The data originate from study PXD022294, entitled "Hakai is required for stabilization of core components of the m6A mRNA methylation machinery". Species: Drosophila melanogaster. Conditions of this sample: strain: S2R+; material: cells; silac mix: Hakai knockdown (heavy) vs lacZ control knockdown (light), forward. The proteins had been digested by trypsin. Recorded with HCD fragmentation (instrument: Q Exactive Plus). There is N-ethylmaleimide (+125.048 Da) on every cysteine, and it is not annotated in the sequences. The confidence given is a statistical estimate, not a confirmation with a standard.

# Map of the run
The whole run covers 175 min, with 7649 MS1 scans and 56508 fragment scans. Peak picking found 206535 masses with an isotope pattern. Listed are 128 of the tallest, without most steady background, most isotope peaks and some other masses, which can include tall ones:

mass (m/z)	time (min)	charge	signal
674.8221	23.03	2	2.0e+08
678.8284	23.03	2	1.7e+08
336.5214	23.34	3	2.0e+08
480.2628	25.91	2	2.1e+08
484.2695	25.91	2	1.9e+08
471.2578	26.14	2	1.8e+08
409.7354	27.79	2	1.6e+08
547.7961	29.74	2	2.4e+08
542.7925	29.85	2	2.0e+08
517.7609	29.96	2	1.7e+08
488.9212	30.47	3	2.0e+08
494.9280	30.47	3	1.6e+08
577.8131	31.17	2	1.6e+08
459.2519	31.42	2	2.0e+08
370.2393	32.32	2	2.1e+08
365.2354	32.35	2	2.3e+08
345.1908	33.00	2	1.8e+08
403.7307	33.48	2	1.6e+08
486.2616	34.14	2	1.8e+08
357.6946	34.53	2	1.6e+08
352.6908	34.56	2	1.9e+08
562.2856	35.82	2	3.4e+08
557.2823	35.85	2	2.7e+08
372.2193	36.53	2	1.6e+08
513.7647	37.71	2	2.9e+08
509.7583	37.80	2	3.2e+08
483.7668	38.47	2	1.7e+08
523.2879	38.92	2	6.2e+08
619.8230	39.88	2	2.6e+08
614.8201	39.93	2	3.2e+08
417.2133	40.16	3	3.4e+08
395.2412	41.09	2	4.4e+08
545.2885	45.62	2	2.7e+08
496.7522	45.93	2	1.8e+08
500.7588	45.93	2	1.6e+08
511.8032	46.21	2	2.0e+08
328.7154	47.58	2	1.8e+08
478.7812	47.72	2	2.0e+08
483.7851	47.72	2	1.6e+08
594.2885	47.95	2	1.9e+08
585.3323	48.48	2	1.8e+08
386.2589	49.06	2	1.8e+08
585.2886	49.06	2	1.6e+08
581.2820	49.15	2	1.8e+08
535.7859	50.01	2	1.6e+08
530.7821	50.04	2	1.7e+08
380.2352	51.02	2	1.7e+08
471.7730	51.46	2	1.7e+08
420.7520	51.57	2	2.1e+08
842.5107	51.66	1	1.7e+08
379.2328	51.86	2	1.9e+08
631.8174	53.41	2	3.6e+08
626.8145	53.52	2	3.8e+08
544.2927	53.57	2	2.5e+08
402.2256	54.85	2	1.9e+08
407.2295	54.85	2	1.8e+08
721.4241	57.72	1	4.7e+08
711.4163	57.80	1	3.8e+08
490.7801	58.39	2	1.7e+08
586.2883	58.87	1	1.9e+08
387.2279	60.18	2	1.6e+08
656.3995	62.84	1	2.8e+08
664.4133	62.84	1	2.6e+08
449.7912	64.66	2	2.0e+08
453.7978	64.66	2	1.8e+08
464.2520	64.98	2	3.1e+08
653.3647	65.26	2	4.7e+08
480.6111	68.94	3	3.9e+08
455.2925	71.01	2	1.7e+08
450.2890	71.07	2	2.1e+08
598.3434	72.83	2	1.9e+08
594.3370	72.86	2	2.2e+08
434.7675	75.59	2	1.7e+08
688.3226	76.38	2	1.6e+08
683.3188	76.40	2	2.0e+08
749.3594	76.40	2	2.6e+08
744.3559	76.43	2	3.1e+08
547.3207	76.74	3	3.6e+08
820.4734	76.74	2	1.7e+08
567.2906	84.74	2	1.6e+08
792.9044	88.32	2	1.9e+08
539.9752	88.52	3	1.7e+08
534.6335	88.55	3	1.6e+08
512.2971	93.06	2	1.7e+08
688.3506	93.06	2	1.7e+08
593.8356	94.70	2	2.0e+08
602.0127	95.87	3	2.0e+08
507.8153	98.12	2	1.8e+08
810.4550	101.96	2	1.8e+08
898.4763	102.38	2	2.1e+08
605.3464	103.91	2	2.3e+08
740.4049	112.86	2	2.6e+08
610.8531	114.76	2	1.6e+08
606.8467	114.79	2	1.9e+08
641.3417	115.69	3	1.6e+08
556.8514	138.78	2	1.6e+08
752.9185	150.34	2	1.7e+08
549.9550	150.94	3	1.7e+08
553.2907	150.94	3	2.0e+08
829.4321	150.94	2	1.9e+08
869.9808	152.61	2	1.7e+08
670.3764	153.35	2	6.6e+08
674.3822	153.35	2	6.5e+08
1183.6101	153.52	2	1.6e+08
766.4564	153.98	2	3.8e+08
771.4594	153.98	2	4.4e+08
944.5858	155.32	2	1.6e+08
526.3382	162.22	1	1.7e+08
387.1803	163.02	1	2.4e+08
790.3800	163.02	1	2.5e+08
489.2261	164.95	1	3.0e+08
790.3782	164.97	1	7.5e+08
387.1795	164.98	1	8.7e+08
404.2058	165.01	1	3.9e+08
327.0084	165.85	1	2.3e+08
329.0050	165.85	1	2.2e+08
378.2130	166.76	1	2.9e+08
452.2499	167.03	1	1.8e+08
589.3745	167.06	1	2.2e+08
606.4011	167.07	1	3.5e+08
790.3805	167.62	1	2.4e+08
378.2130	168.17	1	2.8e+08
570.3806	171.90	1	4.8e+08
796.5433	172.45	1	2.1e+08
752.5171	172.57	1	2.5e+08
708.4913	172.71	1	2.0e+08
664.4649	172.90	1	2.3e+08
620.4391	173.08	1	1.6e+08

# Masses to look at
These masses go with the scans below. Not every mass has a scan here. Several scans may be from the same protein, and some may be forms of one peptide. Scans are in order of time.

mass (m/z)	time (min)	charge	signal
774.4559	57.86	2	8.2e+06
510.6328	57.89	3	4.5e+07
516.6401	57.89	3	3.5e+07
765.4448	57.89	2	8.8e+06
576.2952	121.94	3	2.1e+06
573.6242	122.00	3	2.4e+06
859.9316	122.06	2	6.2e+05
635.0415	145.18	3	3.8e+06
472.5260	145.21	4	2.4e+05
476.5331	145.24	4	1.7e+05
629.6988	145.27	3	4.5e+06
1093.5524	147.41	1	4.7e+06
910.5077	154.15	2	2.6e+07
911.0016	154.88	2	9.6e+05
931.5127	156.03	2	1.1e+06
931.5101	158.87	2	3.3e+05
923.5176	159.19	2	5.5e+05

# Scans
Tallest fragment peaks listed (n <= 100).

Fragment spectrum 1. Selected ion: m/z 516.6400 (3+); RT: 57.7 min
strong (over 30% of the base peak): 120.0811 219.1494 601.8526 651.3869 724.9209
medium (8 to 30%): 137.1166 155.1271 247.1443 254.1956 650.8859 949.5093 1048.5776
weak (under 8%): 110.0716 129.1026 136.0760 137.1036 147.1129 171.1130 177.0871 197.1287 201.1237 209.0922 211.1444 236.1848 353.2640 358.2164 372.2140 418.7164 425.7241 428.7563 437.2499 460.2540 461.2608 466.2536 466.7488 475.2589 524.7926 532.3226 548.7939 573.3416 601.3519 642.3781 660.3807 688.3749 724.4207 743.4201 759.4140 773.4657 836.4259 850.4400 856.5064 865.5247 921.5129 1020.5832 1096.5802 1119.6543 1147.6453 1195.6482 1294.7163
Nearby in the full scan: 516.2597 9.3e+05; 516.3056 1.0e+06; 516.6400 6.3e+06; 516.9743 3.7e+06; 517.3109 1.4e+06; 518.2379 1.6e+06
Peak identities: 155.1271 = y1 +K(+8.01) | 254.1956 = y2 +V | 353.2640 = y3 +V | 865.5247 = y8 | 573.3416 = y10++ +NR(+10.01) | 601.8526 = y11++ +G | 651.3869 = y12++ +V | 724.9209 = y13++ +F | 247.1443 = b2 +VF | 1195.6482 = b11 | 1294.7163 = b12 +V | 137.1166 = y1-H2O | 236.1848 = y2-H2O | 642.3781 = y12-H2O++ | 219.1494 = a2 | 201.1237 = internal SI | 437.2499 = internal VGNR(+10.01) | 120.0811 = Imm-F
Matches:
- VFVGNR(+10.01)PTNSIVVK(+8.01) (99%)
Source protein: Glucose-6-phosphate isomerase (Pgi, P52029)

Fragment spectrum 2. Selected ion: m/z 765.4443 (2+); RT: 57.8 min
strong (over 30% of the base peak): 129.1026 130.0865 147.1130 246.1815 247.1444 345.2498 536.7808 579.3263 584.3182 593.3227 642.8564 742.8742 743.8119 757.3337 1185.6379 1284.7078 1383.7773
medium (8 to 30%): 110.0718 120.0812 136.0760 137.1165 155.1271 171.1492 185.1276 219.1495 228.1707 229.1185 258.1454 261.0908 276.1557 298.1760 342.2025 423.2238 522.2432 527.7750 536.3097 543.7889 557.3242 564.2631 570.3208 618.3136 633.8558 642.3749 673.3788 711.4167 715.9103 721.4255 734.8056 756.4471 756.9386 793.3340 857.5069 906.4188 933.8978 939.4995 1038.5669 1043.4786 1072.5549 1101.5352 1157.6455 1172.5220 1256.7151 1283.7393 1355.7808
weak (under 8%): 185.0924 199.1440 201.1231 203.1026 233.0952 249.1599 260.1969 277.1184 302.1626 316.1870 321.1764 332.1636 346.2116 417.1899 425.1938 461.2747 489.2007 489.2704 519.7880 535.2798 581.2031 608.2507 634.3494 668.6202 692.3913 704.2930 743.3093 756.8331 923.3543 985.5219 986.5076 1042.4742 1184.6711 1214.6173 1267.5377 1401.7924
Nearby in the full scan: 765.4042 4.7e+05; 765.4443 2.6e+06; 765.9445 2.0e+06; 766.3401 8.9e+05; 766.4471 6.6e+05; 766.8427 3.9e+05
Relative to scan 1, the neutral mass is about 18.02 Da lighter. Shared peaks include that scan's b2. Moved by the same mass, divided by the ion's charge: scan 1's y12++ to 642.3749, y13++ to 715.9103.
Peak identities: 147.1130 = y1 +K | 246.1815 = y2 +V | 345.2498 = y3 +V | 857.5069 = y8 | 1184.6711 = y11 +GNR | 1283.7393 = y12 +V | 642.3749 = y12++ | 715.9103 = y13++ +F | 247.1444 = b2 +VF | 346.2116 = b3 +V | 673.3788 = b6 +GNR | 985.5219 = b9 +PTN | 1072.5549 = b10 +S | 536.7808 = b10++ | 1185.6379 = b11 +I | 593.3227 = b11++ | 1284.7078 = b12 +V | 642.8564 = b12++ | 1383.7773 = b13 +V | 692.3913 = b13++ | 129.1026 = y1-H2O | 130.0865 = y1-NH3 | 228.1707 = y2-H2O | 527.7750 = b10-H2O++ | 584.3182 = b11-H2O++ | 633.8558 = b12-H2O++ | 634.3494 = b12-NH3++ | 219.1495 = a2 | 1157.6455 = a11 | 1256.7151 = a12 | 1355.7808 = a13 | 171.1492 = internal VV-CO | 199.1440 = internal VV | 201.1231 = internal SI | 120.0812 = Imm-F
Matches:
- VFVGNRPTNSIVVK (99%)
Source protein: Glucose-6-phosphate isomerase (Pgi, P52029)

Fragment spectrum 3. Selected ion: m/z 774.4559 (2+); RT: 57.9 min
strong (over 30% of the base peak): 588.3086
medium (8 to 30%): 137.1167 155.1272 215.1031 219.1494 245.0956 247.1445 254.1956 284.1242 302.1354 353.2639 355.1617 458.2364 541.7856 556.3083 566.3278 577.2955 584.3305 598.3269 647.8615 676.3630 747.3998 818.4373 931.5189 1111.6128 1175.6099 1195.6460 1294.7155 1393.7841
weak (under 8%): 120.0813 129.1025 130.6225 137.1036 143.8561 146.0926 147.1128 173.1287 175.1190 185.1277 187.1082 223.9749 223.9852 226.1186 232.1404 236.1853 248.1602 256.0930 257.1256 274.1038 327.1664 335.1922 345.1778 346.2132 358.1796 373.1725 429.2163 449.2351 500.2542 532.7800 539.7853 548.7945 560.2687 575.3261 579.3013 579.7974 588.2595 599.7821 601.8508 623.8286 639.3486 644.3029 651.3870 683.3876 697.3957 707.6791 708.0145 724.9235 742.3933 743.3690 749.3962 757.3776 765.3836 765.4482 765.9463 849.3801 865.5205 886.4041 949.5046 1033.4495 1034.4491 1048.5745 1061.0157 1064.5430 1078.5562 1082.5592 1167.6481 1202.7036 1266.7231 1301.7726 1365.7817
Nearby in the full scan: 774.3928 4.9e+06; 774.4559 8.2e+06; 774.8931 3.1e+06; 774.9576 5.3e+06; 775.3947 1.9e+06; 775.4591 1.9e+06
The same neutral mass as scan 1, at another charge and at about the same time. The peaks in common include scan 1's b12, y1, y2, y3, y8, y11++, y12++ and y13++.
Peak identities: 155.1272 = y1 +K(+8.01) | 254.1956 = y2 +V | 353.2639 = y3 +V | 865.5205 = y8 | 1202.7036 = y11 +GNR(+10.01) | 601.8508 = y11++ | 1301.7726 = y12 +V | 651.3870 = y12++ | 724.9235 = y13++ +F | 247.1445 = b2 +VF | 346.2132 = b3 +V | 683.3876 = b6 +GNR(+10.01) | 1082.5592 = b10 | 541.7856 = b10++ | 1195.6460 = b11 +I | 598.3269 = b11++ | 1294.7155 = b12 +V | 647.8615 = b12++ | 1393.7841 = b13 +V | 697.3957 = b13++ | 137.1167 = y1-H2O | 236.1853 = y2-H2O | 500.2542 = b5-NH3 | 1064.5430 = b10-H2O | 532.7800 = b10-H2O++ | 639.3486 = b12-NH3++ | 219.1494 = a2 | 1167.6481 = a11 | 1266.7231 = a12 | 1365.7817 = a13 | 765.4482 = parent-H2O++ | 765.9463 = parent-NH3++ | 120.0813 = Imm-F
Matches:
- VFVGNR(+10.01)PTNSIVVK(+8.01) (99%)
Source protein: Glucose-6-phosphate isomerase (Pgi, P52029)

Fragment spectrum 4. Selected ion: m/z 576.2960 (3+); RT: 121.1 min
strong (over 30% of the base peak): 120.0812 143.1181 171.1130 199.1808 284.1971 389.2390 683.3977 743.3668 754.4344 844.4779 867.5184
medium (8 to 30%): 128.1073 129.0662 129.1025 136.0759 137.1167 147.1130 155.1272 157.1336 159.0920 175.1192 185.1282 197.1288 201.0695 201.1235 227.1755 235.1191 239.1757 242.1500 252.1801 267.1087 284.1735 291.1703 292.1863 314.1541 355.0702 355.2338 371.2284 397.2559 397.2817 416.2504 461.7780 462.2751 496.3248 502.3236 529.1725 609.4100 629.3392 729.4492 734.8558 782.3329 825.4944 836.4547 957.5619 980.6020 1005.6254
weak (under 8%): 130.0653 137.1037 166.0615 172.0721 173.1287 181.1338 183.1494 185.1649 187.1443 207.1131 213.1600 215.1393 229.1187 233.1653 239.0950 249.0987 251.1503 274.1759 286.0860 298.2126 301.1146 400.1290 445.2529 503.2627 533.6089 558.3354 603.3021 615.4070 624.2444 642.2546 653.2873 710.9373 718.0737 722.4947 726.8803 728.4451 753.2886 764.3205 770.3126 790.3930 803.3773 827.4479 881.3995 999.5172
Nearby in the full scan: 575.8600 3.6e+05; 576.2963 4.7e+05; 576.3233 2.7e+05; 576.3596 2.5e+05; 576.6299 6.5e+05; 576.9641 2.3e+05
Peak identities: 155.1272 = y1 +K(+8.01) | 292.1863 = y2 +H | 389.2390 = y3 +P | 502.3236 = y4 +L | 615.4070 = y5 +L | 729.4492 = y6 +N | 844.4779 = y7 +D | 957.5619 = y8 +L | 629.3392 = y11++ +GNE | 743.3668 = y12++ +C | 533.6089 = y13+++ +L | 129.0662 = b2 +AG | 242.1500 = b3 +L | 770.3126 = b7 | 137.1167 = y1-H2O | 274.1759 = y2-H2O | 371.2284 = y3-H2O | 827.4479 = y7-NH3 | 734.8558 = y12-NH3++ | 624.2444 = b6-NH3 | 753.2886 = b7-NH3 | 301.1146 = internal GNE | 400.1290 = internal CGN | 529.1725 = internal CGNE
Matches:
- AGLCGNELDNLLPHK(+8.01) (99%)
Source protein: Glucose-6-phosphate isomerase (Pgi, P52029)

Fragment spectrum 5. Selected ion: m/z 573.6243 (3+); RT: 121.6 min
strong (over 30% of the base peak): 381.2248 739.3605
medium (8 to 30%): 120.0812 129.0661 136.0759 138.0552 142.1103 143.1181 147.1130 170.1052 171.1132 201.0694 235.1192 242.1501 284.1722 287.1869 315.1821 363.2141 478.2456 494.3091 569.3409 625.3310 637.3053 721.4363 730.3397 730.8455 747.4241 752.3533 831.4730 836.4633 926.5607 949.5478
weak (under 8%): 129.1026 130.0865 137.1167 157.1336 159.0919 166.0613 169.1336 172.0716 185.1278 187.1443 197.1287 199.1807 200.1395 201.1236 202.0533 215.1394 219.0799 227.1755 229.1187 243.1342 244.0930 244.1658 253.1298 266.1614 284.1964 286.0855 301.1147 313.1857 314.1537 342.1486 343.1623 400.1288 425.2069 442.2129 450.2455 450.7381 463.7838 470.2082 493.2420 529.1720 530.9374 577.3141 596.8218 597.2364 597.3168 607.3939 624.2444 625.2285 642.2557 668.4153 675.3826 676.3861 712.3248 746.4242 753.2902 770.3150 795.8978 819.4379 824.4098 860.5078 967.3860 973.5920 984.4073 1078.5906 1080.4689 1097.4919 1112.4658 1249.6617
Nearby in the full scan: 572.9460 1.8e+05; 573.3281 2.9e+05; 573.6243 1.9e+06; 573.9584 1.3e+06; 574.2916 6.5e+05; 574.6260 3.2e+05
Against scan 4, the neutral mass is about 8.02 Da lighter. Shared peaks include scan 4's b2, b3 and b7. Moved by the same mass: that scan's y1 to 147.1130, y2 to 284.1722, y3 to 381.2248, y4 to 494.3091, y5 to 607.3939.
Peak identities: 147.1130 = y1 +K | 284.1722 = y2 +H | 381.2248 = y3 +P | 494.3091 = y4 +L | 607.3939 = y5 +L | 721.4363 = y6 +N | 836.4633 = y7 +D | 949.5478 = y8 +L | 1078.5906 = y9 +E | 596.8218 = y10++ +N | 1249.6617 = y11 +G | 625.3310 = y11++ | 739.3605 = y12++ +C | 493.2420 = y12+++ | 795.8978 = y13++ +L | 530.9374 = y13+++ | 824.4098 = y14++ +G | 129.0661 = b2 +AG | 242.1501 = b3 +L | 470.2082 = b4 +C | 770.3150 = b7 +GNE | 1112.4658 = b10 +LDN | 129.1026 = y1-H2O | 130.0865 = y1-NH3 | 266.1614 = y2-H2O | 363.2141 = y3-H2O | 819.4379 = y7-NH3 | 730.8455 = y12-NH3++ | 624.2444 = b6-NH3 | 753.2902 = b7-NH3 | 442.2129 = a4 | 143.1181 = internal GL-CO | 171.1132 = internal GL | 172.0716 = internal GN | 199.1807 = internal LL-CO | 201.1236 = internal LD-CO | 215.1394 = internal EL-CO | 227.1755 = internal LL | 229.1187 = internal LD | 235.1192 = internal PH | 243.1342 = internal EL | 244.0930 = internal NE | 286.0855 = internal CG | 301.1147 = internal GNE | 314.1537 = internal LC-CO | 342.1486 = internal LC | 343.1623 = internal LDN | 400.1288 = internal CGN | 529.1720 = internal CGNE
Matches:
- AGLCGNELDNLLPHK (99%)
Source protein: Glucose-6-phosphate isomerase (Pgi, P52029)

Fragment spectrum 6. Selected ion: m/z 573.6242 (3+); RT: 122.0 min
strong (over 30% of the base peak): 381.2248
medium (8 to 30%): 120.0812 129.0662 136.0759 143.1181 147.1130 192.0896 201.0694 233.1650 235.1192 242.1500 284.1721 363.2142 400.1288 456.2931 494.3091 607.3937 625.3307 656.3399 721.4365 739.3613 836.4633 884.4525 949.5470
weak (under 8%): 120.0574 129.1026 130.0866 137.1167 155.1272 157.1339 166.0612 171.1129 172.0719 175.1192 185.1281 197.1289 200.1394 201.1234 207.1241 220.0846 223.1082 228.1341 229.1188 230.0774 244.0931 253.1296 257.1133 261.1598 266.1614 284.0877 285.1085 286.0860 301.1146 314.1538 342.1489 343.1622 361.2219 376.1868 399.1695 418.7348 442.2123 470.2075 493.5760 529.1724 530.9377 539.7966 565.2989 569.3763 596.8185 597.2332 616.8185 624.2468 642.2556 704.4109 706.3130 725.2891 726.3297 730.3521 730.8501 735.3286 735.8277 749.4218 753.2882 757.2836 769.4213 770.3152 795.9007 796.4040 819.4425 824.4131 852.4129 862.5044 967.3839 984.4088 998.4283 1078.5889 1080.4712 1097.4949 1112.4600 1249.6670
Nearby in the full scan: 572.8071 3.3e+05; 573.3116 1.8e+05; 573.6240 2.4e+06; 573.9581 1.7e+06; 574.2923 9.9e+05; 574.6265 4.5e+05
Same precursor as scan 5 and at about the same time. Recurring here: scan 5's y8, y9, y10++, y11++, y12++, y13++, y13+++ and y14++.
Peak identities: 147.1130 = y1 +K | 284.1721 = y2 +H | 381.2248 = y3 +P | 494.3091 = y4 +L | 607.3937 = y5 +L | 721.4365 = y6 +N | 361.2219 = y6++ | 836.4633 = y7 +D | 418.7348 = y7++ | 949.5470 = y8 +L | 1078.5889 = y9 +E | 539.7966 = y9++ | 596.8185 = y10++ +N | 625.3307 = y11++ +G | 739.3613 = y12++ +C | 795.9007 = y13++ +L | 530.9377 = y13+++ | 824.4131 = y14++ +G | 129.0662 = b2 +AG | 242.1500 = b3 +L | 470.2075 = b4 +C | 770.3152 = b7 +GNE | 998.4283 = b9 +LD | 1112.4600 = b10 +N | 129.1026 = y1-H2O | 130.0866 = y1-NH3 | 266.1614 = y2-H2O | 363.2142 = y3-H2O | 704.4109 = y6-NH3 | 819.4425 = y7-NH3 | 616.8185 = y11-NH3++ | 730.3521 = y12-H2O++ | 730.8501 = y12-NH3++ | 624.2468 = b6-NH3 | 753.2882 = b7-NH3 | 442.2123 = a4 | 143.1181 = internal GL-CO | 171.1129 = internal GL | 172.0719 = internal GN | 200.1394 = internal NL-CO | 201.1234 = internal LD-CO | 207.1241 = internal PH-CO | 228.1341 = internal NL | 229.1188 = internal LD | 230.0774 = internal DN | 235.1192 = internal PH | 244.0931 = internal NE | 286.0860 = internal CG | 301.1146 = internal GNE | 314.1538 = internal LC-CO | 342.1489 = internal LC | 343.1622 = internal LDN | 399.1695 = internal GLC | 400.1288 = internal CGN | 529.1724 = internal CGNE | 796.4040 = y13++ isotope
Matches:
- AGLCGNELDNLLPHK (99%)
Source protein: Glucose-6-phosphate isomerase (Pgi, P52029)
Probable co-eluting peptide: FIDLPEWPK, charge 2, m/z 572.81; its peaks: 261.1598 = b2 | 376.1868 = b3 | 656.3399 = y5 | 769.4213 = y6 | 884.4525 = y7

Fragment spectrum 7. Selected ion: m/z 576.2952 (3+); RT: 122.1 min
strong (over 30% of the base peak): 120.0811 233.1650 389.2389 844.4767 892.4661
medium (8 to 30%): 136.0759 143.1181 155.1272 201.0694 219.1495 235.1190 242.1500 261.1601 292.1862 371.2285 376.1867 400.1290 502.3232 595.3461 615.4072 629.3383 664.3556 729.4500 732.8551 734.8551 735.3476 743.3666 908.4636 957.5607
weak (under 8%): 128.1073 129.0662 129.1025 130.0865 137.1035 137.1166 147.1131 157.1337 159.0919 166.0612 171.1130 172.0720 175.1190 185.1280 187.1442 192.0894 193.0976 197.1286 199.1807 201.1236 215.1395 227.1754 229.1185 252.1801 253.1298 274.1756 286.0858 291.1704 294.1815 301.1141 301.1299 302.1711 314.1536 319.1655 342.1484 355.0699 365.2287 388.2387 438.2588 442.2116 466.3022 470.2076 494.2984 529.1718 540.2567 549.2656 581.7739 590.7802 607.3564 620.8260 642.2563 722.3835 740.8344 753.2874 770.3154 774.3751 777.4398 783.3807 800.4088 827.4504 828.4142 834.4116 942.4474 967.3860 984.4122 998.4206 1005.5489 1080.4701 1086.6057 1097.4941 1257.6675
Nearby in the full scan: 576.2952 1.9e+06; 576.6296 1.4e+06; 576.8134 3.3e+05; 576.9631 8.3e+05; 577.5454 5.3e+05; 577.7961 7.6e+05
Same precursor as scan 4. Recurring here: that scan's y3, y4, y5, y6, y7, y8, y11++ and y12++.
Peak identities: 155.1272 = y1 +K(+8.01) | 292.1862 = y2 +H | 389.2389 = y3 +P | 502.3232 = y4 +L | 615.4072 = y5 +L | 729.4500 = y6 +N | 365.2287 = y6++ | 844.4767 = y7 +D | 957.5607 = y8 +L | 1086.6057 = y9 +E | 1257.6675 = y11 +GN | 629.3383 = y11++ | 743.3666 = y12++ +C | 828.4142 = y14++ +GL | 129.0662 = b2 +AG | 242.1500 = b3 +L | 470.2076 = b4 +C | 770.3154 = b7 +GNE | 998.4206 = b9 +LD | 137.1166 = y1-H2O | 274.1756 = y2-H2O | 371.2285 = y3-H2O | 827.4504 = y7-NH3 | 620.8260 = y11-NH3++ | 734.8551 = y12-NH3++ | 753.2874 = b7-NH3 | 442.2116 = a4 | 301.1141 = internal GNE | 400.1290 = internal CGN | 529.1718 = internal CGNE
Matches:
- AGLCGNELDNLLPHK(+8.01) (99%)
Source protein: Glucose-6-phosphate isomerase (Pgi, P52029)

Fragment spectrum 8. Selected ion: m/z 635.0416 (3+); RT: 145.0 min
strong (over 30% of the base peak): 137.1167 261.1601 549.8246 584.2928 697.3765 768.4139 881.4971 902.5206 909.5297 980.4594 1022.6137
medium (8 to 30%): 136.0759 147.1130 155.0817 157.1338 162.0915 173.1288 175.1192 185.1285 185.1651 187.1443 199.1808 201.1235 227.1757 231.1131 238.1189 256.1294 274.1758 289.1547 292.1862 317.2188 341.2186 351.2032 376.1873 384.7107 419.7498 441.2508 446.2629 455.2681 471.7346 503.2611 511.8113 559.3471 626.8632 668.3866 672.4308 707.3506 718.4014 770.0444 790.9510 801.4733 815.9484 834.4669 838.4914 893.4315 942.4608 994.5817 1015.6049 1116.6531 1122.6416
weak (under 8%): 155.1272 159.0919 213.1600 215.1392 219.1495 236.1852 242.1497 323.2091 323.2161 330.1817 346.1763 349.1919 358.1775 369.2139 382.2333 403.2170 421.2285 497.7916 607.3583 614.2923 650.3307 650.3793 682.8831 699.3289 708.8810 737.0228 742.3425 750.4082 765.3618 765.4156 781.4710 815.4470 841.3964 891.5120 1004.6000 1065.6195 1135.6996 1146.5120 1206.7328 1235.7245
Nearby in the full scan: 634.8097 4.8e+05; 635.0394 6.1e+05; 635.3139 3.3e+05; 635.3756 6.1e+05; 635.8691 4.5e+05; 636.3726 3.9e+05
Peak identities: 155.1272 = y1 +K(+8.01) | 292.1862 = y2 +H | 421.2285 = y3 +E | 584.2928 = y4 +Y | 697.3765 = y5 +L | 349.1919 = y5++ | 768.4139 = y6 +A | 384.7107 = y6++ | 881.4971 = y7 +I | 441.2508 = y7++ | 994.5817 = y8 +L | 497.7916 = y8++ | 1065.6195 = y9 +A | 1122.6416 = y10 +G | 1235.7245 = y11 +L | 790.9510 = y14++ +PFT | 834.4669 = y15++ +S | 236.1852 = b2 +K(+8.01)V | 323.2161 = b3 +S | 668.3866 = b6 +PFT | 781.4710 = b7 +L | 838.4914 = b8 +G | 419.7498 = b8++ | 909.5297 = b9 +A | 455.2681 = b9++ | 1022.6137 = b10 +L | 511.8113 = b10++ | 1135.6996 = b11 +I | 1206.7328 = b12 +A | 137.1167 = y1-H2O | 274.1758 = y2-H2O | 403.2170 = y3-H2O | 750.4082 = y6-H2O | 650.3793 = b6-H2O | 382.2333 = b7-H2O++ | 891.5120 = b9-H2O | 446.2629 = b9-H2O++ | 1004.6000 = b10-H2O | 559.3471 = b11-H2O++ | 157.1338 = internal AL-CO | 185.1285 = internal AL | 187.1443 = internal TL-CO | 199.1808 = internal LI-CO | 215.1392 = internal TL | 227.1757 = internal LI | 242.1497 = internal LGA | 346.1763 = internal PFT | 136.0759 = Imm-Y
Matches:
- K(+8.01)VSPFTLGALIALYEHK(+8.01) (99%)
Source protein: Glucose-6-phosphate isomerase (Pgi, P52029)

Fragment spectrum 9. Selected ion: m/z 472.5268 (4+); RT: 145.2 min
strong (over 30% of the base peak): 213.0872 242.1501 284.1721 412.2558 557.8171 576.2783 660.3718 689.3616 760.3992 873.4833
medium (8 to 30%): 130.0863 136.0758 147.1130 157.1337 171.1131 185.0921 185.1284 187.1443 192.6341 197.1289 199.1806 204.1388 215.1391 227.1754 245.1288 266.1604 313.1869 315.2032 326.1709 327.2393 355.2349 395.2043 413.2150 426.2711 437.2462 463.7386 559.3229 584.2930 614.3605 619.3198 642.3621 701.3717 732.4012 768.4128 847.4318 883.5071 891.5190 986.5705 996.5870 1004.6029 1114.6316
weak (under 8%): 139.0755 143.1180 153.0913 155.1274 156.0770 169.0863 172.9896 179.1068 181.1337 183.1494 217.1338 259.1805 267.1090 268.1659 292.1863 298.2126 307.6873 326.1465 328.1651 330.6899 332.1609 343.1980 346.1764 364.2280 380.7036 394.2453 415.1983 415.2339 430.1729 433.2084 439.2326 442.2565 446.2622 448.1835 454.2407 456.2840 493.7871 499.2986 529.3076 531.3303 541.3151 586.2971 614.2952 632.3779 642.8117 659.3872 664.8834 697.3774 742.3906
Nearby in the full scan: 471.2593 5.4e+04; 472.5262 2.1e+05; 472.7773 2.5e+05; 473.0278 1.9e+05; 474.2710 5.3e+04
Peak identities: 147.1130 = y1 +K | 284.1721 = y2 +H | 413.2150 = y3 +E | 576.2783 = y4 +Y | 689.3616 = y5 +L | 760.3992 = y6 +A | 380.7036 = y6++ | 873.4833 = y7 +I | 437.2462 = y7++ | 986.5705 = y8 +L | 493.7871 = y8++ | 529.3076 = y9++ +A | 1114.6316 = y10 +G | 557.8171 = y10++ | 614.3605 = y11++ +L | 664.8834 = y12++ +T | 315.2032 = b3 +KVS | 412.2558 = b4 +P | 559.3229 = b5 +F | 660.3718 = b6 +T | 330.6899 = b6++ | 130.0863 = y1-NH3 | 266.1604 = y2-H2O | 395.2043 = y3-H2O | 742.3906 = y6-H2O | 394.2453 = b4-H2O | 541.3151 = b5-H2O | 642.3621 = b6-H2O | 883.5071 = b9-H2O | 442.2565 = b9-H2O++ | 996.5870 = b10-H2O | 531.3303 = a5 | 632.3779 = a6 | 143.1180 = internal LG-CO | 157.1337 = internal AL-CO | 171.1131 = internal LG | 185.0921 = internal SP | 185.1284 = internal AL | 187.1443 = internal TL-CO | 197.1289 = internal TL-H2O | 199.1806 = internal LI-CO | 215.1391 = internal TL | 217.1338 = internal PF-CO | 227.1754 = internal LI | 242.1501 = internal LGA | 245.1288 = internal PF | 267.1090 = internal EH | 298.2126 = internal ALI | 328.1651 = internal PFT-H2O | 332.1609 = internal SPF | 343.1980 = internal TLGA | 346.1764 = internal PFT | 355.2349 = internal LGAL | 430.1729 = internal YEH | 433.2084 = internal SPFT | 136.0758 = Imm-Y
Matches:
- KVSPFTLGALIALYEHK (99%)
Source protein: Glucose-6-phosphate isomerase (Pgi, P52029)

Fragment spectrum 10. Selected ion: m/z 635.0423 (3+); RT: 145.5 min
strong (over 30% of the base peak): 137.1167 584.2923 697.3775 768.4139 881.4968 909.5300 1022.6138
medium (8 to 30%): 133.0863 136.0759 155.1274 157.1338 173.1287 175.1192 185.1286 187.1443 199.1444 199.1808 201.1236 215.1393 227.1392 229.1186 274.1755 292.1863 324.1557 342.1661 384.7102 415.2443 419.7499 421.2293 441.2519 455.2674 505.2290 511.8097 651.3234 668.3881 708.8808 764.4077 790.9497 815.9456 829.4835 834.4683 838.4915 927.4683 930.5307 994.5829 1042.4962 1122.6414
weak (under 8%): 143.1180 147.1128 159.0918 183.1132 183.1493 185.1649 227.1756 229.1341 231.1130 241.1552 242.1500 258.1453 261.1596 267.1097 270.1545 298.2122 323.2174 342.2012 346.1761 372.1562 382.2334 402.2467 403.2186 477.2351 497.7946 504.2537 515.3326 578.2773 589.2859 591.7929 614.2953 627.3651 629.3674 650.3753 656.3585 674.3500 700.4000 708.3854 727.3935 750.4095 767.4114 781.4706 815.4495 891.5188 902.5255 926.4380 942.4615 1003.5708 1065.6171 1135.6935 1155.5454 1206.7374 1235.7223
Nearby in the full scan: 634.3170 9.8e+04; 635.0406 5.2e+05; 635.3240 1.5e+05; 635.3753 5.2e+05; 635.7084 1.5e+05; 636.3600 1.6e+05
The same precursor as scan 8 and at about the same time. Shared peaks include scan 8's y7++, y8, y8++, y9, y10, y11, y14++ and y15++.
Peak identities: 155.1274 = y1 +K(+8.01) | 292.1863 = y2 +H | 421.2293 = y3 +E | 584.2923 = y4 +Y | 697.3775 = y5 +L | 768.4139 = y6 +A | 384.7102 = y6++ | 881.4968 = y7 +I | 441.2519 = y7++ | 994.5829 = y8 +L | 497.7946 = y8++ | 1065.6171 = y9 +A | 1122.6414 = y10 +G | 1235.7223 = y11 +L | 790.9497 = y14++ +PFT | 834.4683 = y15++ +S | 323.2174 = b3 +K(+8.01)VS | 668.3881 = b6 +PFT | 781.4706 = b7 +L | 838.4915 = b8 +G | 419.7499 = b8++ | 909.5300 = b9 +A | 455.2674 = b9++ | 1022.6138 = b10 +L | 511.8097 = b10++ | 1135.6935 = b11 +I | 1206.7374 = b12 +A | 137.1167 = y1-H2O | 274.1755 = y2-H2O | 403.2186 = y3-H2O | 750.4095 = y6-H2O | 650.3753 = b6-H2O | 382.2334 = b7-H2O++ | 891.5188 = b9-H2O | 629.3674 = parent-NH3+++ | 157.1338 = internal AL-CO | 185.1286 = internal AL | 187.1443 = internal TL-CO | 199.1808 = internal LI-CO | 215.1393 = internal TL | 227.1756 = internal LI | 242.1500 = internal LGA | 267.1097 = internal EH | 298.2122 = internal ALI | 346.1761 = internal PFT | 477.2351 = internal ALYE | 136.0759 = Imm-Y
Matches:
- K(+8.01)VSPFTLGALIALYEHK(+8.01) (99%)
Source protein: Glucose-6-phosphate isomerase (Pgi, P52029)

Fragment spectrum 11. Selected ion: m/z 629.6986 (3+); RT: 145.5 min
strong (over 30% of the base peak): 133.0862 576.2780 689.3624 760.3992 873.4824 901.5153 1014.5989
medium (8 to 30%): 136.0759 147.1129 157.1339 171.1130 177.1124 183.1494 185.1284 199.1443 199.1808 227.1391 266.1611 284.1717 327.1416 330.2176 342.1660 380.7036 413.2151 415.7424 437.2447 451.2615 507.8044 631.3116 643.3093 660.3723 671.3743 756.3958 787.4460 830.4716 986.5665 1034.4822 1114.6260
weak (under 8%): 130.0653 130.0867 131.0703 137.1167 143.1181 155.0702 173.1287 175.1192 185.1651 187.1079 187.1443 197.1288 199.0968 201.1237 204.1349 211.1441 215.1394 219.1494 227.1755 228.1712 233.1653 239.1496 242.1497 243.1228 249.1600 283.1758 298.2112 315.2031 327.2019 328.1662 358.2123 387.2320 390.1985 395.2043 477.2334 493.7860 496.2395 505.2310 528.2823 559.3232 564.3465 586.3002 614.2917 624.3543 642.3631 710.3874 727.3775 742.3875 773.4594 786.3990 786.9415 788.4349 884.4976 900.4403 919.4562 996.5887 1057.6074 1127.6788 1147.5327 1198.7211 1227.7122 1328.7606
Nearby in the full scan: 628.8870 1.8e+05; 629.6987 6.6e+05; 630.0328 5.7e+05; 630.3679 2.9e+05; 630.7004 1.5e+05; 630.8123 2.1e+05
Same neutral mass as scan 9, in a different charge state and at about the same time. The peaks in common include that scan's y5, y6, y6++, y7, y7++, y8, y8++ and y10.
Peak identities: 147.1129 = y1 +K | 284.1717 = y2 +H | 413.2151 = y3 +E | 576.2780 = y4 +Y | 689.3624 = y5 +L | 760.3992 = y6 +A | 380.7036 = y6++ | 873.4824 = y7 +I | 437.2447 = y7++ | 986.5665 = y8 +L | 493.7860 = y8++ | 1057.6074 = y9 +A | 1114.6260 = y10 +G | 1227.7122 = y11 +L | 1328.7606 = y12 +T | 786.9415 = y14++ +PF | 228.1712 = b2 +KV | 315.2031 = b3 +S | 559.3232 = b5 +PF | 660.3723 = b6 +T | 773.4594 = b7 +L | 387.2320 = b7++ | 830.4716 = b8 +G | 415.7424 = b8++ | 901.5153 = b9 +A | 451.2615 = b9++ | 1014.5989 = b10 +L | 507.8044 = b10++ | 1127.6788 = b11 +I | 564.3465 = b11++ | 1198.7211 = b12 +A | 130.0867 = y1-NH3 | 266.1611 = y2-H2O | 395.2043 = y3-H2O | 742.3875 = y6-H2O | 211.1441 = b2-NH3 | 642.3631 = b6-H2O | 996.5887 = b10-H2O | 143.1181 = internal LG-CO | 157.1339 = internal AL-CO | 171.1130 = internal LG | 185.1284 = internal AL | 187.1079 = internal VS | 187.1443 = internal TL-CO | 197.1288 = internal TL-H2O | 199.1808 = internal LI-CO | 215.1394 = internal TL | 227.1755 = internal LI | 242.1497 = internal LGA | 298.2112 = internal ALI | 477.2334 = internal ALYE | 136.0759 = Imm-Y
Matches:
- KVSPFTLGALIALYEHK (99%)
Source protein: Glucose-6-phosphate isomerase (Pgi, P52029)

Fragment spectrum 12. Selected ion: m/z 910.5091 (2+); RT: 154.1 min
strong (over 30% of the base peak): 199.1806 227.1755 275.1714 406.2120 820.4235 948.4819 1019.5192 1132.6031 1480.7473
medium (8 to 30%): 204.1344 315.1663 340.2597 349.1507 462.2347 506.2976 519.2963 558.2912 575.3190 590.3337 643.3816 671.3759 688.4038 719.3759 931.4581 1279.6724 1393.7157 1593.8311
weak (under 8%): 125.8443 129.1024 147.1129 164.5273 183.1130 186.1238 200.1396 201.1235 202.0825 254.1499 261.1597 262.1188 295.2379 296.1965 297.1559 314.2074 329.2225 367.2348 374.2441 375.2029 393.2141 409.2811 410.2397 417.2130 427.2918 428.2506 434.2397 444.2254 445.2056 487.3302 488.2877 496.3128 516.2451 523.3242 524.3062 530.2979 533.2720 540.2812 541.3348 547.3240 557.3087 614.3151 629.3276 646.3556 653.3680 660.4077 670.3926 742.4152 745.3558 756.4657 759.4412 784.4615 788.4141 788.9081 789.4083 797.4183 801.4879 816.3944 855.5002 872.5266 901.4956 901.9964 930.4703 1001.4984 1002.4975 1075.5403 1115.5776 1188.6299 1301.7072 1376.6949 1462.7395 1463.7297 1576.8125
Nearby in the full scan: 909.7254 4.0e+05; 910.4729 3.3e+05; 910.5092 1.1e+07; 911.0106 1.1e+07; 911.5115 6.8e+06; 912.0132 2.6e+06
Peak identities: 147.1129 = y1 +K | 204.1344 = y2 +G | 275.1714 = y3 +A | 406.2120 = y4 +M | 519.2963 = y5 +L | 590.3337 = y6 +A | 719.3759 = y7 +E | 820.4235 = y8 +T | 948.4819 = y9 +Q | 1019.5192 = y10 +A | 1132.6031 = y11 +L | 1279.6724 = y12 +F | 1393.7157 = y13 +N | 1480.7473 = y14 +S | 1593.8311 = y15 +L | 797.4183 = y15++ | 227.1755 = b2 +IL | 340.2597 = b3 +L | 427.2918 = b4 +S | 541.3348 = b5 +N | 688.4038 = b6 +F | 801.4879 = b7 +L | 872.5266 = b8 +A | 1301.7072 = b12 | 129.1024 = y1-H2O | 186.1238 = y2-H2O | 930.4703 = y9-H2O | 931.4581 = y9-NH3 | 1002.4975 = y10-NH3 | 1115.5776 = y11-NH3 | 558.2912 = y11-NH3++ | 1376.6949 = y13-NH3 | 1462.7395 = y14-H2O | 1463.7297 = y14-NH3 | 1576.8125 = y15-NH3 | 788.4141 = y15-H2O++ | 788.9081 = y15-NH3++ | 409.2811 = b4-H2O | 523.3242 = b5-H2O | 524.3062 = b5-NH3 | 670.3926 = b6-H2O | 671.3759 = b6-NH3 | 784.4615 = b7-NH3 | 855.5002 = b8-NH3 | 199.1806 = a2 | 660.4077 = a6 | 901.4956 = parent-H2O++ | 901.9964 = parent-NH3++ | 183.1130 = internal LS-H2O | 201.1235 = internal LS | 202.0825 = internal SN | 261.1597 = internal FL | 262.1188 = internal NF | 296.1965 = internal LLS-H2O | 297.1559 = internal LSN-H2O | 314.2074 = internal LLS | 315.1663 = internal LSN | 349.1507 = internal SNF | 375.2029 = internal NFL | 428.2506 = internal LLSN | 462.2347 = internal LSNF | 789.4083 = y15-NH3++ isotope
Matches:
- ILLSNFLAQTEALMAGK (99%)
Source protein: Glucose-6-phosphate isomerase (Pgi, P52029)

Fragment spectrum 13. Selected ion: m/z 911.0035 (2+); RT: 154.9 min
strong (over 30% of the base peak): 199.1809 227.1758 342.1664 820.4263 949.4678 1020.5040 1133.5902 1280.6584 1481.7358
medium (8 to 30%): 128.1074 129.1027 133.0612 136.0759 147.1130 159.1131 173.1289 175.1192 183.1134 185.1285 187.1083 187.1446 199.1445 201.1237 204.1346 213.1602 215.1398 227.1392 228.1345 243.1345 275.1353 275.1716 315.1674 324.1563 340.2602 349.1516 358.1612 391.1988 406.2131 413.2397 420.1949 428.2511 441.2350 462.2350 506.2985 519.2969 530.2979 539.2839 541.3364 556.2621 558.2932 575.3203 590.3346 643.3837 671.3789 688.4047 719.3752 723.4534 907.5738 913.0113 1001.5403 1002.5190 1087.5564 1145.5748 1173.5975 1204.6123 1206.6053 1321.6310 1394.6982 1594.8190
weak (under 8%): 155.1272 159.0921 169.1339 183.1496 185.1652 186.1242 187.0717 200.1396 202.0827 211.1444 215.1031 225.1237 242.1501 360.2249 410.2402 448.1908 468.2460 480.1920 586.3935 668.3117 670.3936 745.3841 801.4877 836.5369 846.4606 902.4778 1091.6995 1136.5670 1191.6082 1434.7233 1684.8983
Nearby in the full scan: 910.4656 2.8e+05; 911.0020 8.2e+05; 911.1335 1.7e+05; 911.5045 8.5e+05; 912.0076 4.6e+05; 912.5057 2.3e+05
Against scan 12, this peptide measures about 0.99 Da heavier. The peaks in common include that scan's y1, y2, y3, y4, y5, y6, y7 and y8. Shifted by that mass: that scan's y9 to 949.4678, y10 to 1020.5040, y11 to 1133.5902, y12 to 1280.6584, y13 to 1394.6982.
Peak identities: 147.1130 = y1 +K | 204.1346 = y2 +G | 275.1716 = y3 +A | 406.2131 = y4 +M | 519.2969 = y5 +L | 590.3346 = y6 +A | 719.3752 = y7 +E | 820.4263 = y8 +T | 949.4678 = y9 +Q(+0.98) | 1020.5040 = y10 +A | 1133.5902 = y11 +L | 1280.6584 = y12 +F | 1394.6982 = y13 +N | 1481.7358 = y14 +S | 1594.8190 = y15 +L | 227.1758 = b2 +IL | 340.2602 = b3 +L | 541.3364 = b5 +SN | 688.4047 = b6 +F | 801.4877 = b7 +L | 129.1027 = y1-H2O | 186.1242 = y2-H2O | 187.1083 = y2-NH3 | 558.2932 = y11-H2O++ | 670.3936 = b6-H2O | 671.3789 = b6-NH3 | 199.1809 = a2 | 902.4778 = parent-NH3++ | 173.1289 = internal LS-CO | 183.1134 = internal LS-H2O | 185.1285 = internal LA | 201.1237 = internal LS | 202.0827 = internal SN | 315.1674 = internal LSN | 349.1516 = internal SNF | 428.2511 = internal LLSN | 462.2350 = internal LSNF
Matches:
- ILLSNFLAQ(+0.98)TEALMAGK (90%)
Source protein: Glucose-6-phosphate isomerase (Pgi, P52029)

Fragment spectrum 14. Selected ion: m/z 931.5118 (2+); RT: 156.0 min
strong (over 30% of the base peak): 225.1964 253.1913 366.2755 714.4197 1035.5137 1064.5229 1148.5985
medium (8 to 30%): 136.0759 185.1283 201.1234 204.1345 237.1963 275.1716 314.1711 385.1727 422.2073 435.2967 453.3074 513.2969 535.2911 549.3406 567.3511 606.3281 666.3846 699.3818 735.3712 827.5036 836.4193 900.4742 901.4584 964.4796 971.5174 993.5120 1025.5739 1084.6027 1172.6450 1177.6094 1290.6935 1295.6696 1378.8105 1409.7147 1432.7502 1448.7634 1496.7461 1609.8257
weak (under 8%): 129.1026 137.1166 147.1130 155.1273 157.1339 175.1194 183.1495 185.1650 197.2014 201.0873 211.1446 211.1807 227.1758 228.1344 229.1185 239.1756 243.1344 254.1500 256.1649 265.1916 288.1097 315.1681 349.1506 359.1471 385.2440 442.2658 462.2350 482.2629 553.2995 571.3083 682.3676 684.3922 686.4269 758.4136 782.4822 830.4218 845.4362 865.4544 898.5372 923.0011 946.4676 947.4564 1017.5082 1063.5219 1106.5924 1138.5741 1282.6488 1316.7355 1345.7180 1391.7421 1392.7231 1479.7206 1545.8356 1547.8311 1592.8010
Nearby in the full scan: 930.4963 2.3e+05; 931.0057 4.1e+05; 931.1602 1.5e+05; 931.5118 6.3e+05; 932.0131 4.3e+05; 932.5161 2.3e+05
Compared with scan 12, the neutral mass is about 42.01 Da heavier. Recurring here: scan 12's y1, y2 and y3.
Peak identities: 147.1130 = y1 +K | 204.1345 = y2 +G | 275.1716 = y3 +A | 422.2073 = y4 +M(+15.99) | 535.2911 = y5 +L | 606.3281 = y6 +A | 735.3712 = y7 +E | 836.4193 = y8 +T | 964.4796 = y9 +Q | 1035.5137 = y10 +A | 1148.5985 = y11 +L | 1295.6696 = y12 +F | 1409.7147 = y13 +N | 1496.7461 = y14 +S | 1609.8257 = y15 +L | 253.1913 = b2 +(+26.02)-IL | 366.2755 = b3 +L | 453.3074 = b4 +S | 567.3511 = b5 +N | 714.4197 = b6 +F | 827.5036 = b7 +L | 898.5372 = b8 +A | 129.1026 = y1-H2O | 900.4742 = y9-CH4SO | 946.4676 = y9-H2O | 947.4564 = y9-NH3 | 971.5174 = y10-CH4SO | 1017.5082 = y10-H2O | 1084.6027 = y11-CH4SO | 1345.7180 = y13-CH4SO | 1432.7502 = y14-CH4SO | 1479.7206 = y14-NH3 | 1545.8356 = y15-CH4SO | 1592.8010 = y15-NH3 | 435.2967 = b4-H2O | 549.3406 = b5-H2O | 225.1964 = a2 | 686.4269 = a6 | 923.0011 = parent-NH3++ | 157.1339 = internal LA-CO | 185.1283 = internal LA | 201.0873 = internal EA | 201.1234 = internal LS | 227.1758 = internal LL | 314.1711 = internal EAL | 315.1681 = internal LSN | 349.1506 = internal SNF | 462.2350 = internal LSNF
Matches:
- (+26.02)-ILLSNFLAQTEALM(+15.99)AGK (90%)
Source protein: Glucose-6-phosphate isomerase (Pgi, P52029)

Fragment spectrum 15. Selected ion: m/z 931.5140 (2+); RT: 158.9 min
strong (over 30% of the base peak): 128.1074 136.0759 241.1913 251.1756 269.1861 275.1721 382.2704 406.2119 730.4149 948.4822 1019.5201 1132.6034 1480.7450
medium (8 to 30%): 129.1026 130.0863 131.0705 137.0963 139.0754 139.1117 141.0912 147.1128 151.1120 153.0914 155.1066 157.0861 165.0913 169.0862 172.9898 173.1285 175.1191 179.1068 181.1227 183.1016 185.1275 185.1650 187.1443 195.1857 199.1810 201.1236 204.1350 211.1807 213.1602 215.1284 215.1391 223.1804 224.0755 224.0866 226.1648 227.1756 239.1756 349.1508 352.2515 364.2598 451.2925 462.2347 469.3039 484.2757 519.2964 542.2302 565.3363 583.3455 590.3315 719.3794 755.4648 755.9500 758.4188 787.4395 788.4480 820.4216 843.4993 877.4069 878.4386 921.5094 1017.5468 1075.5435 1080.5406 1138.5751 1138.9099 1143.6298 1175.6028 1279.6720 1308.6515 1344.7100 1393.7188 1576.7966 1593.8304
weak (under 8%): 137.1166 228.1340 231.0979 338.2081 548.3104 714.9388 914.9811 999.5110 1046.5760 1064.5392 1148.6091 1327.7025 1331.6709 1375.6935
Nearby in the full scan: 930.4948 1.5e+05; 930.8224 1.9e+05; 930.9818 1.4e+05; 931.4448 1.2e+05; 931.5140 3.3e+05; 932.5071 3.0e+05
Compared with scan 12, this peptide measures about 42.01 Da heavier. Shared peaks include scan 12's y8, y9, y10, y11, y12, y13, y14 and y15. Moved by the same mass: that scan's b2 to 269.1861, b3 to 382.2704, b4 to 469.3039, b5 to 583.3455, b6 to 730.4149.
Peak identities: 147.1128 = y1 +K | 204.1350 = y2 +G | 275.1721 = y3 +A | 406.2119 = y4 +M | 519.2964 = y5 +L | 590.3315 = y6 +A | 719.3794 = y7 +E | 820.4216 = y8 +T | 948.4822 = y9 +Q | 1019.5201 = y10 +A | 1132.6034 = y11 +L | 1279.6720 = y12 +F | 1393.7188 = y13 +N | 1480.7450 = y14 +S | 1593.8304 = y15 +L | 269.1861 = b2 +(+42.01)-IL | 382.2704 = b3 +L | 469.3039 = b4 +S | 583.3455 = b5 +N | 730.4149 = b6 +F | 843.4993 = b7 +L | 129.1026 = y1-H2O | 130.0863 = y1-NH3 | 1375.6935 = y13-H2O | 1576.7966 = y15-NH3 | 251.1756 = b2-H2O | 364.2598 = b3-H2O | 451.2925 = b4-H2O | 565.3363 = b5-H2O | 128.1074 = a1 | 241.1913 = a2 | 173.1285 = internal LS-CO | 185.1275 = internal LA | 199.1810 = internal LL-CO | 201.1236 = internal LS | 227.1756 = internal LL | 231.0979 = internal TE | 349.1508 = internal SNF | 462.2347 = internal LSNF
Matches:
- (+42.01)-ILLSNFLAQTEALMAGK (80%)
Source protein: Glucose-6-phosphate isomerase (Pgi, P52029), if the peptide is right

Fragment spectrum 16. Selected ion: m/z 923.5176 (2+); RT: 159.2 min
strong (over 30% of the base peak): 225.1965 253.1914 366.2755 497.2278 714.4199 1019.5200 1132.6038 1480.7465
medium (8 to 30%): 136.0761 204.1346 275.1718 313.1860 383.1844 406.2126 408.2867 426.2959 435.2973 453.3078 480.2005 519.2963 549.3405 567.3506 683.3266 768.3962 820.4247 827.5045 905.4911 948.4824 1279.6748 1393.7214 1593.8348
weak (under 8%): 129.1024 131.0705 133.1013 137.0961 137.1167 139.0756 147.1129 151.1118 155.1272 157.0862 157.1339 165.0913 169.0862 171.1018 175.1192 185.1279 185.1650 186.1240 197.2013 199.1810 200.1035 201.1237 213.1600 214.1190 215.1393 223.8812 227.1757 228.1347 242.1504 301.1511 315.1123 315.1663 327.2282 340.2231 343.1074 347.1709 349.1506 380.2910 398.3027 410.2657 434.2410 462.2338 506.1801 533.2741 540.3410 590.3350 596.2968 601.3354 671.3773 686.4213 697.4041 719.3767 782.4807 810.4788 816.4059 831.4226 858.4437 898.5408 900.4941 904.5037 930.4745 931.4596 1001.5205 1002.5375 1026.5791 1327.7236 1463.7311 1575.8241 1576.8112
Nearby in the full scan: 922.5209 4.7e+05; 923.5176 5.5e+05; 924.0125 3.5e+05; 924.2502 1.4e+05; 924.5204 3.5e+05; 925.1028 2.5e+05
Against scan 14, the neutral mass is about 15.99 Da lighter. The peaks in common include scan 14's b4, b5, b6, b7, b8, y1, y2 and y3. Shifted by that mass: that scan's y4 to 406.2126, y5 to 519.2963, y6 to 590.3350, y7 to 719.3767, y8 to 820.4247.
Peak identities: 147.1129 = y1 +K | 204.1346 = y2 +G | 275.1718 = y3 +A | 406.2126 = y4 +M | 519.2963 = y5 +L | 590.3350 = y6 +A | 719.3767 = y7 +E | 820.4247 = y8 +T | 948.4824 = y9 +Q | 1019.5200 = y10 +A | 1132.6038 = y11 +L | 1279.6748 = y12 +F | 1393.7214 = y13 +N | 1480.7465 = y14 +S | 1593.8348 = y15 +L | 253.1914 = b2 +(+26.02)-IL | 366.2755 = b3 +L | 453.3078 = b4 +S | 567.3506 = b5 +N | 714.4199 = b6 +F | 827.5045 = b7 +L | 898.5408 = b8 +A | 1327.7236 = b12 | 129.1024 = y1-H2O | 186.1240 = y2-H2O | 930.4745 = y9-H2O | 931.4596 = y9-NH3 | 1463.7311 = y14-NH3 | 1575.8241 = y15-H2O | 1576.8112 = y15-NH3 | 435.2973 = b4-H2O | 549.3405 = b5-H2O | 810.4788 = b7-NH3 | 225.1965 = a2 | 686.4213 = a6 | 157.1339 = internal LA-CO | 185.1279 = internal LA | 199.1810 = internal LL-CO | 200.1035 = internal AQ | 201.1237 = internal LS | 227.1757 = internal LL | 301.1511 = internal AQT | 313.1860 = internal LAQ | 315.1663 = internal LSN | 349.1506 = internal SNF | 462.2338 = internal LSNF
Matches:
- (+26.02)-ILLSNFLAQTEALMAGK (80%)
Source protein: Glucose-6-phosphate isomerase (Pgi, P52029), if the peptide is right

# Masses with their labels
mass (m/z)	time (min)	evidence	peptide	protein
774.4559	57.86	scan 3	VFVGNR(+10.01)PTNSIVVK(+8.01)	Pgi
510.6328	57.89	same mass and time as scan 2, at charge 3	VFVGNRPTNSIVVK	Pgi
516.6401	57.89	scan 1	VFVGNR(+10.01)PTNSIVVK(+8.01)	Pgi
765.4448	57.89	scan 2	VFVGNRPTNSIVVK	Pgi
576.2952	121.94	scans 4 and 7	AGLCGNELDNLLPHK(+8.01)	Pgi
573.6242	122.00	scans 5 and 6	AGLCGNELDNLLPHK	Pgi
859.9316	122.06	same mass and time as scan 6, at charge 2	AGLCGNELDNLLPHK	Pgi
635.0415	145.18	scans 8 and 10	K(+8.01)VSPFTLGALIALYEHK(+8.01)	Pgi
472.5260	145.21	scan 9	KVSPFTLGALIALYEHK	Pgi
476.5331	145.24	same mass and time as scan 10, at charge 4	K(+8.01)VSPFTLGALIALYEHK(+8.01)	Pgi
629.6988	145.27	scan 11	KVSPFTLGALIALYEHK	Pgi
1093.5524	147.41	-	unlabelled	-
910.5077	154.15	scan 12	ILLSNFLAQTEALMAGK	Pgi
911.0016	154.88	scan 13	ILLSNFLAQ(+0.98)TEALMAGK	Pgi
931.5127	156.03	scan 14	(+26.02)-ILLSNFLAQTEALM(+15.99)AGK	Pgi
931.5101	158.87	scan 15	(+42.01)-ILLSNFLAQTEALMAGK (uncertain)	Pgi, if the peptide is right
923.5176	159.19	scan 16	(+26.02)-ILLSNFLAQTEALMAGK (uncertain)	Pgi, if the peptide is right

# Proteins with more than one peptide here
- Scans 1, 2, 3, 4, 5, 6, 7, 8, 9, 10, 11, 12, 13 and 14: 4 peptides of Glucose-6-phosphate isomerase (Pgi, P52029). These scans cover residues 428-444 and 456-501 of its 558 residues. Scans 15 and 16 may belong here too.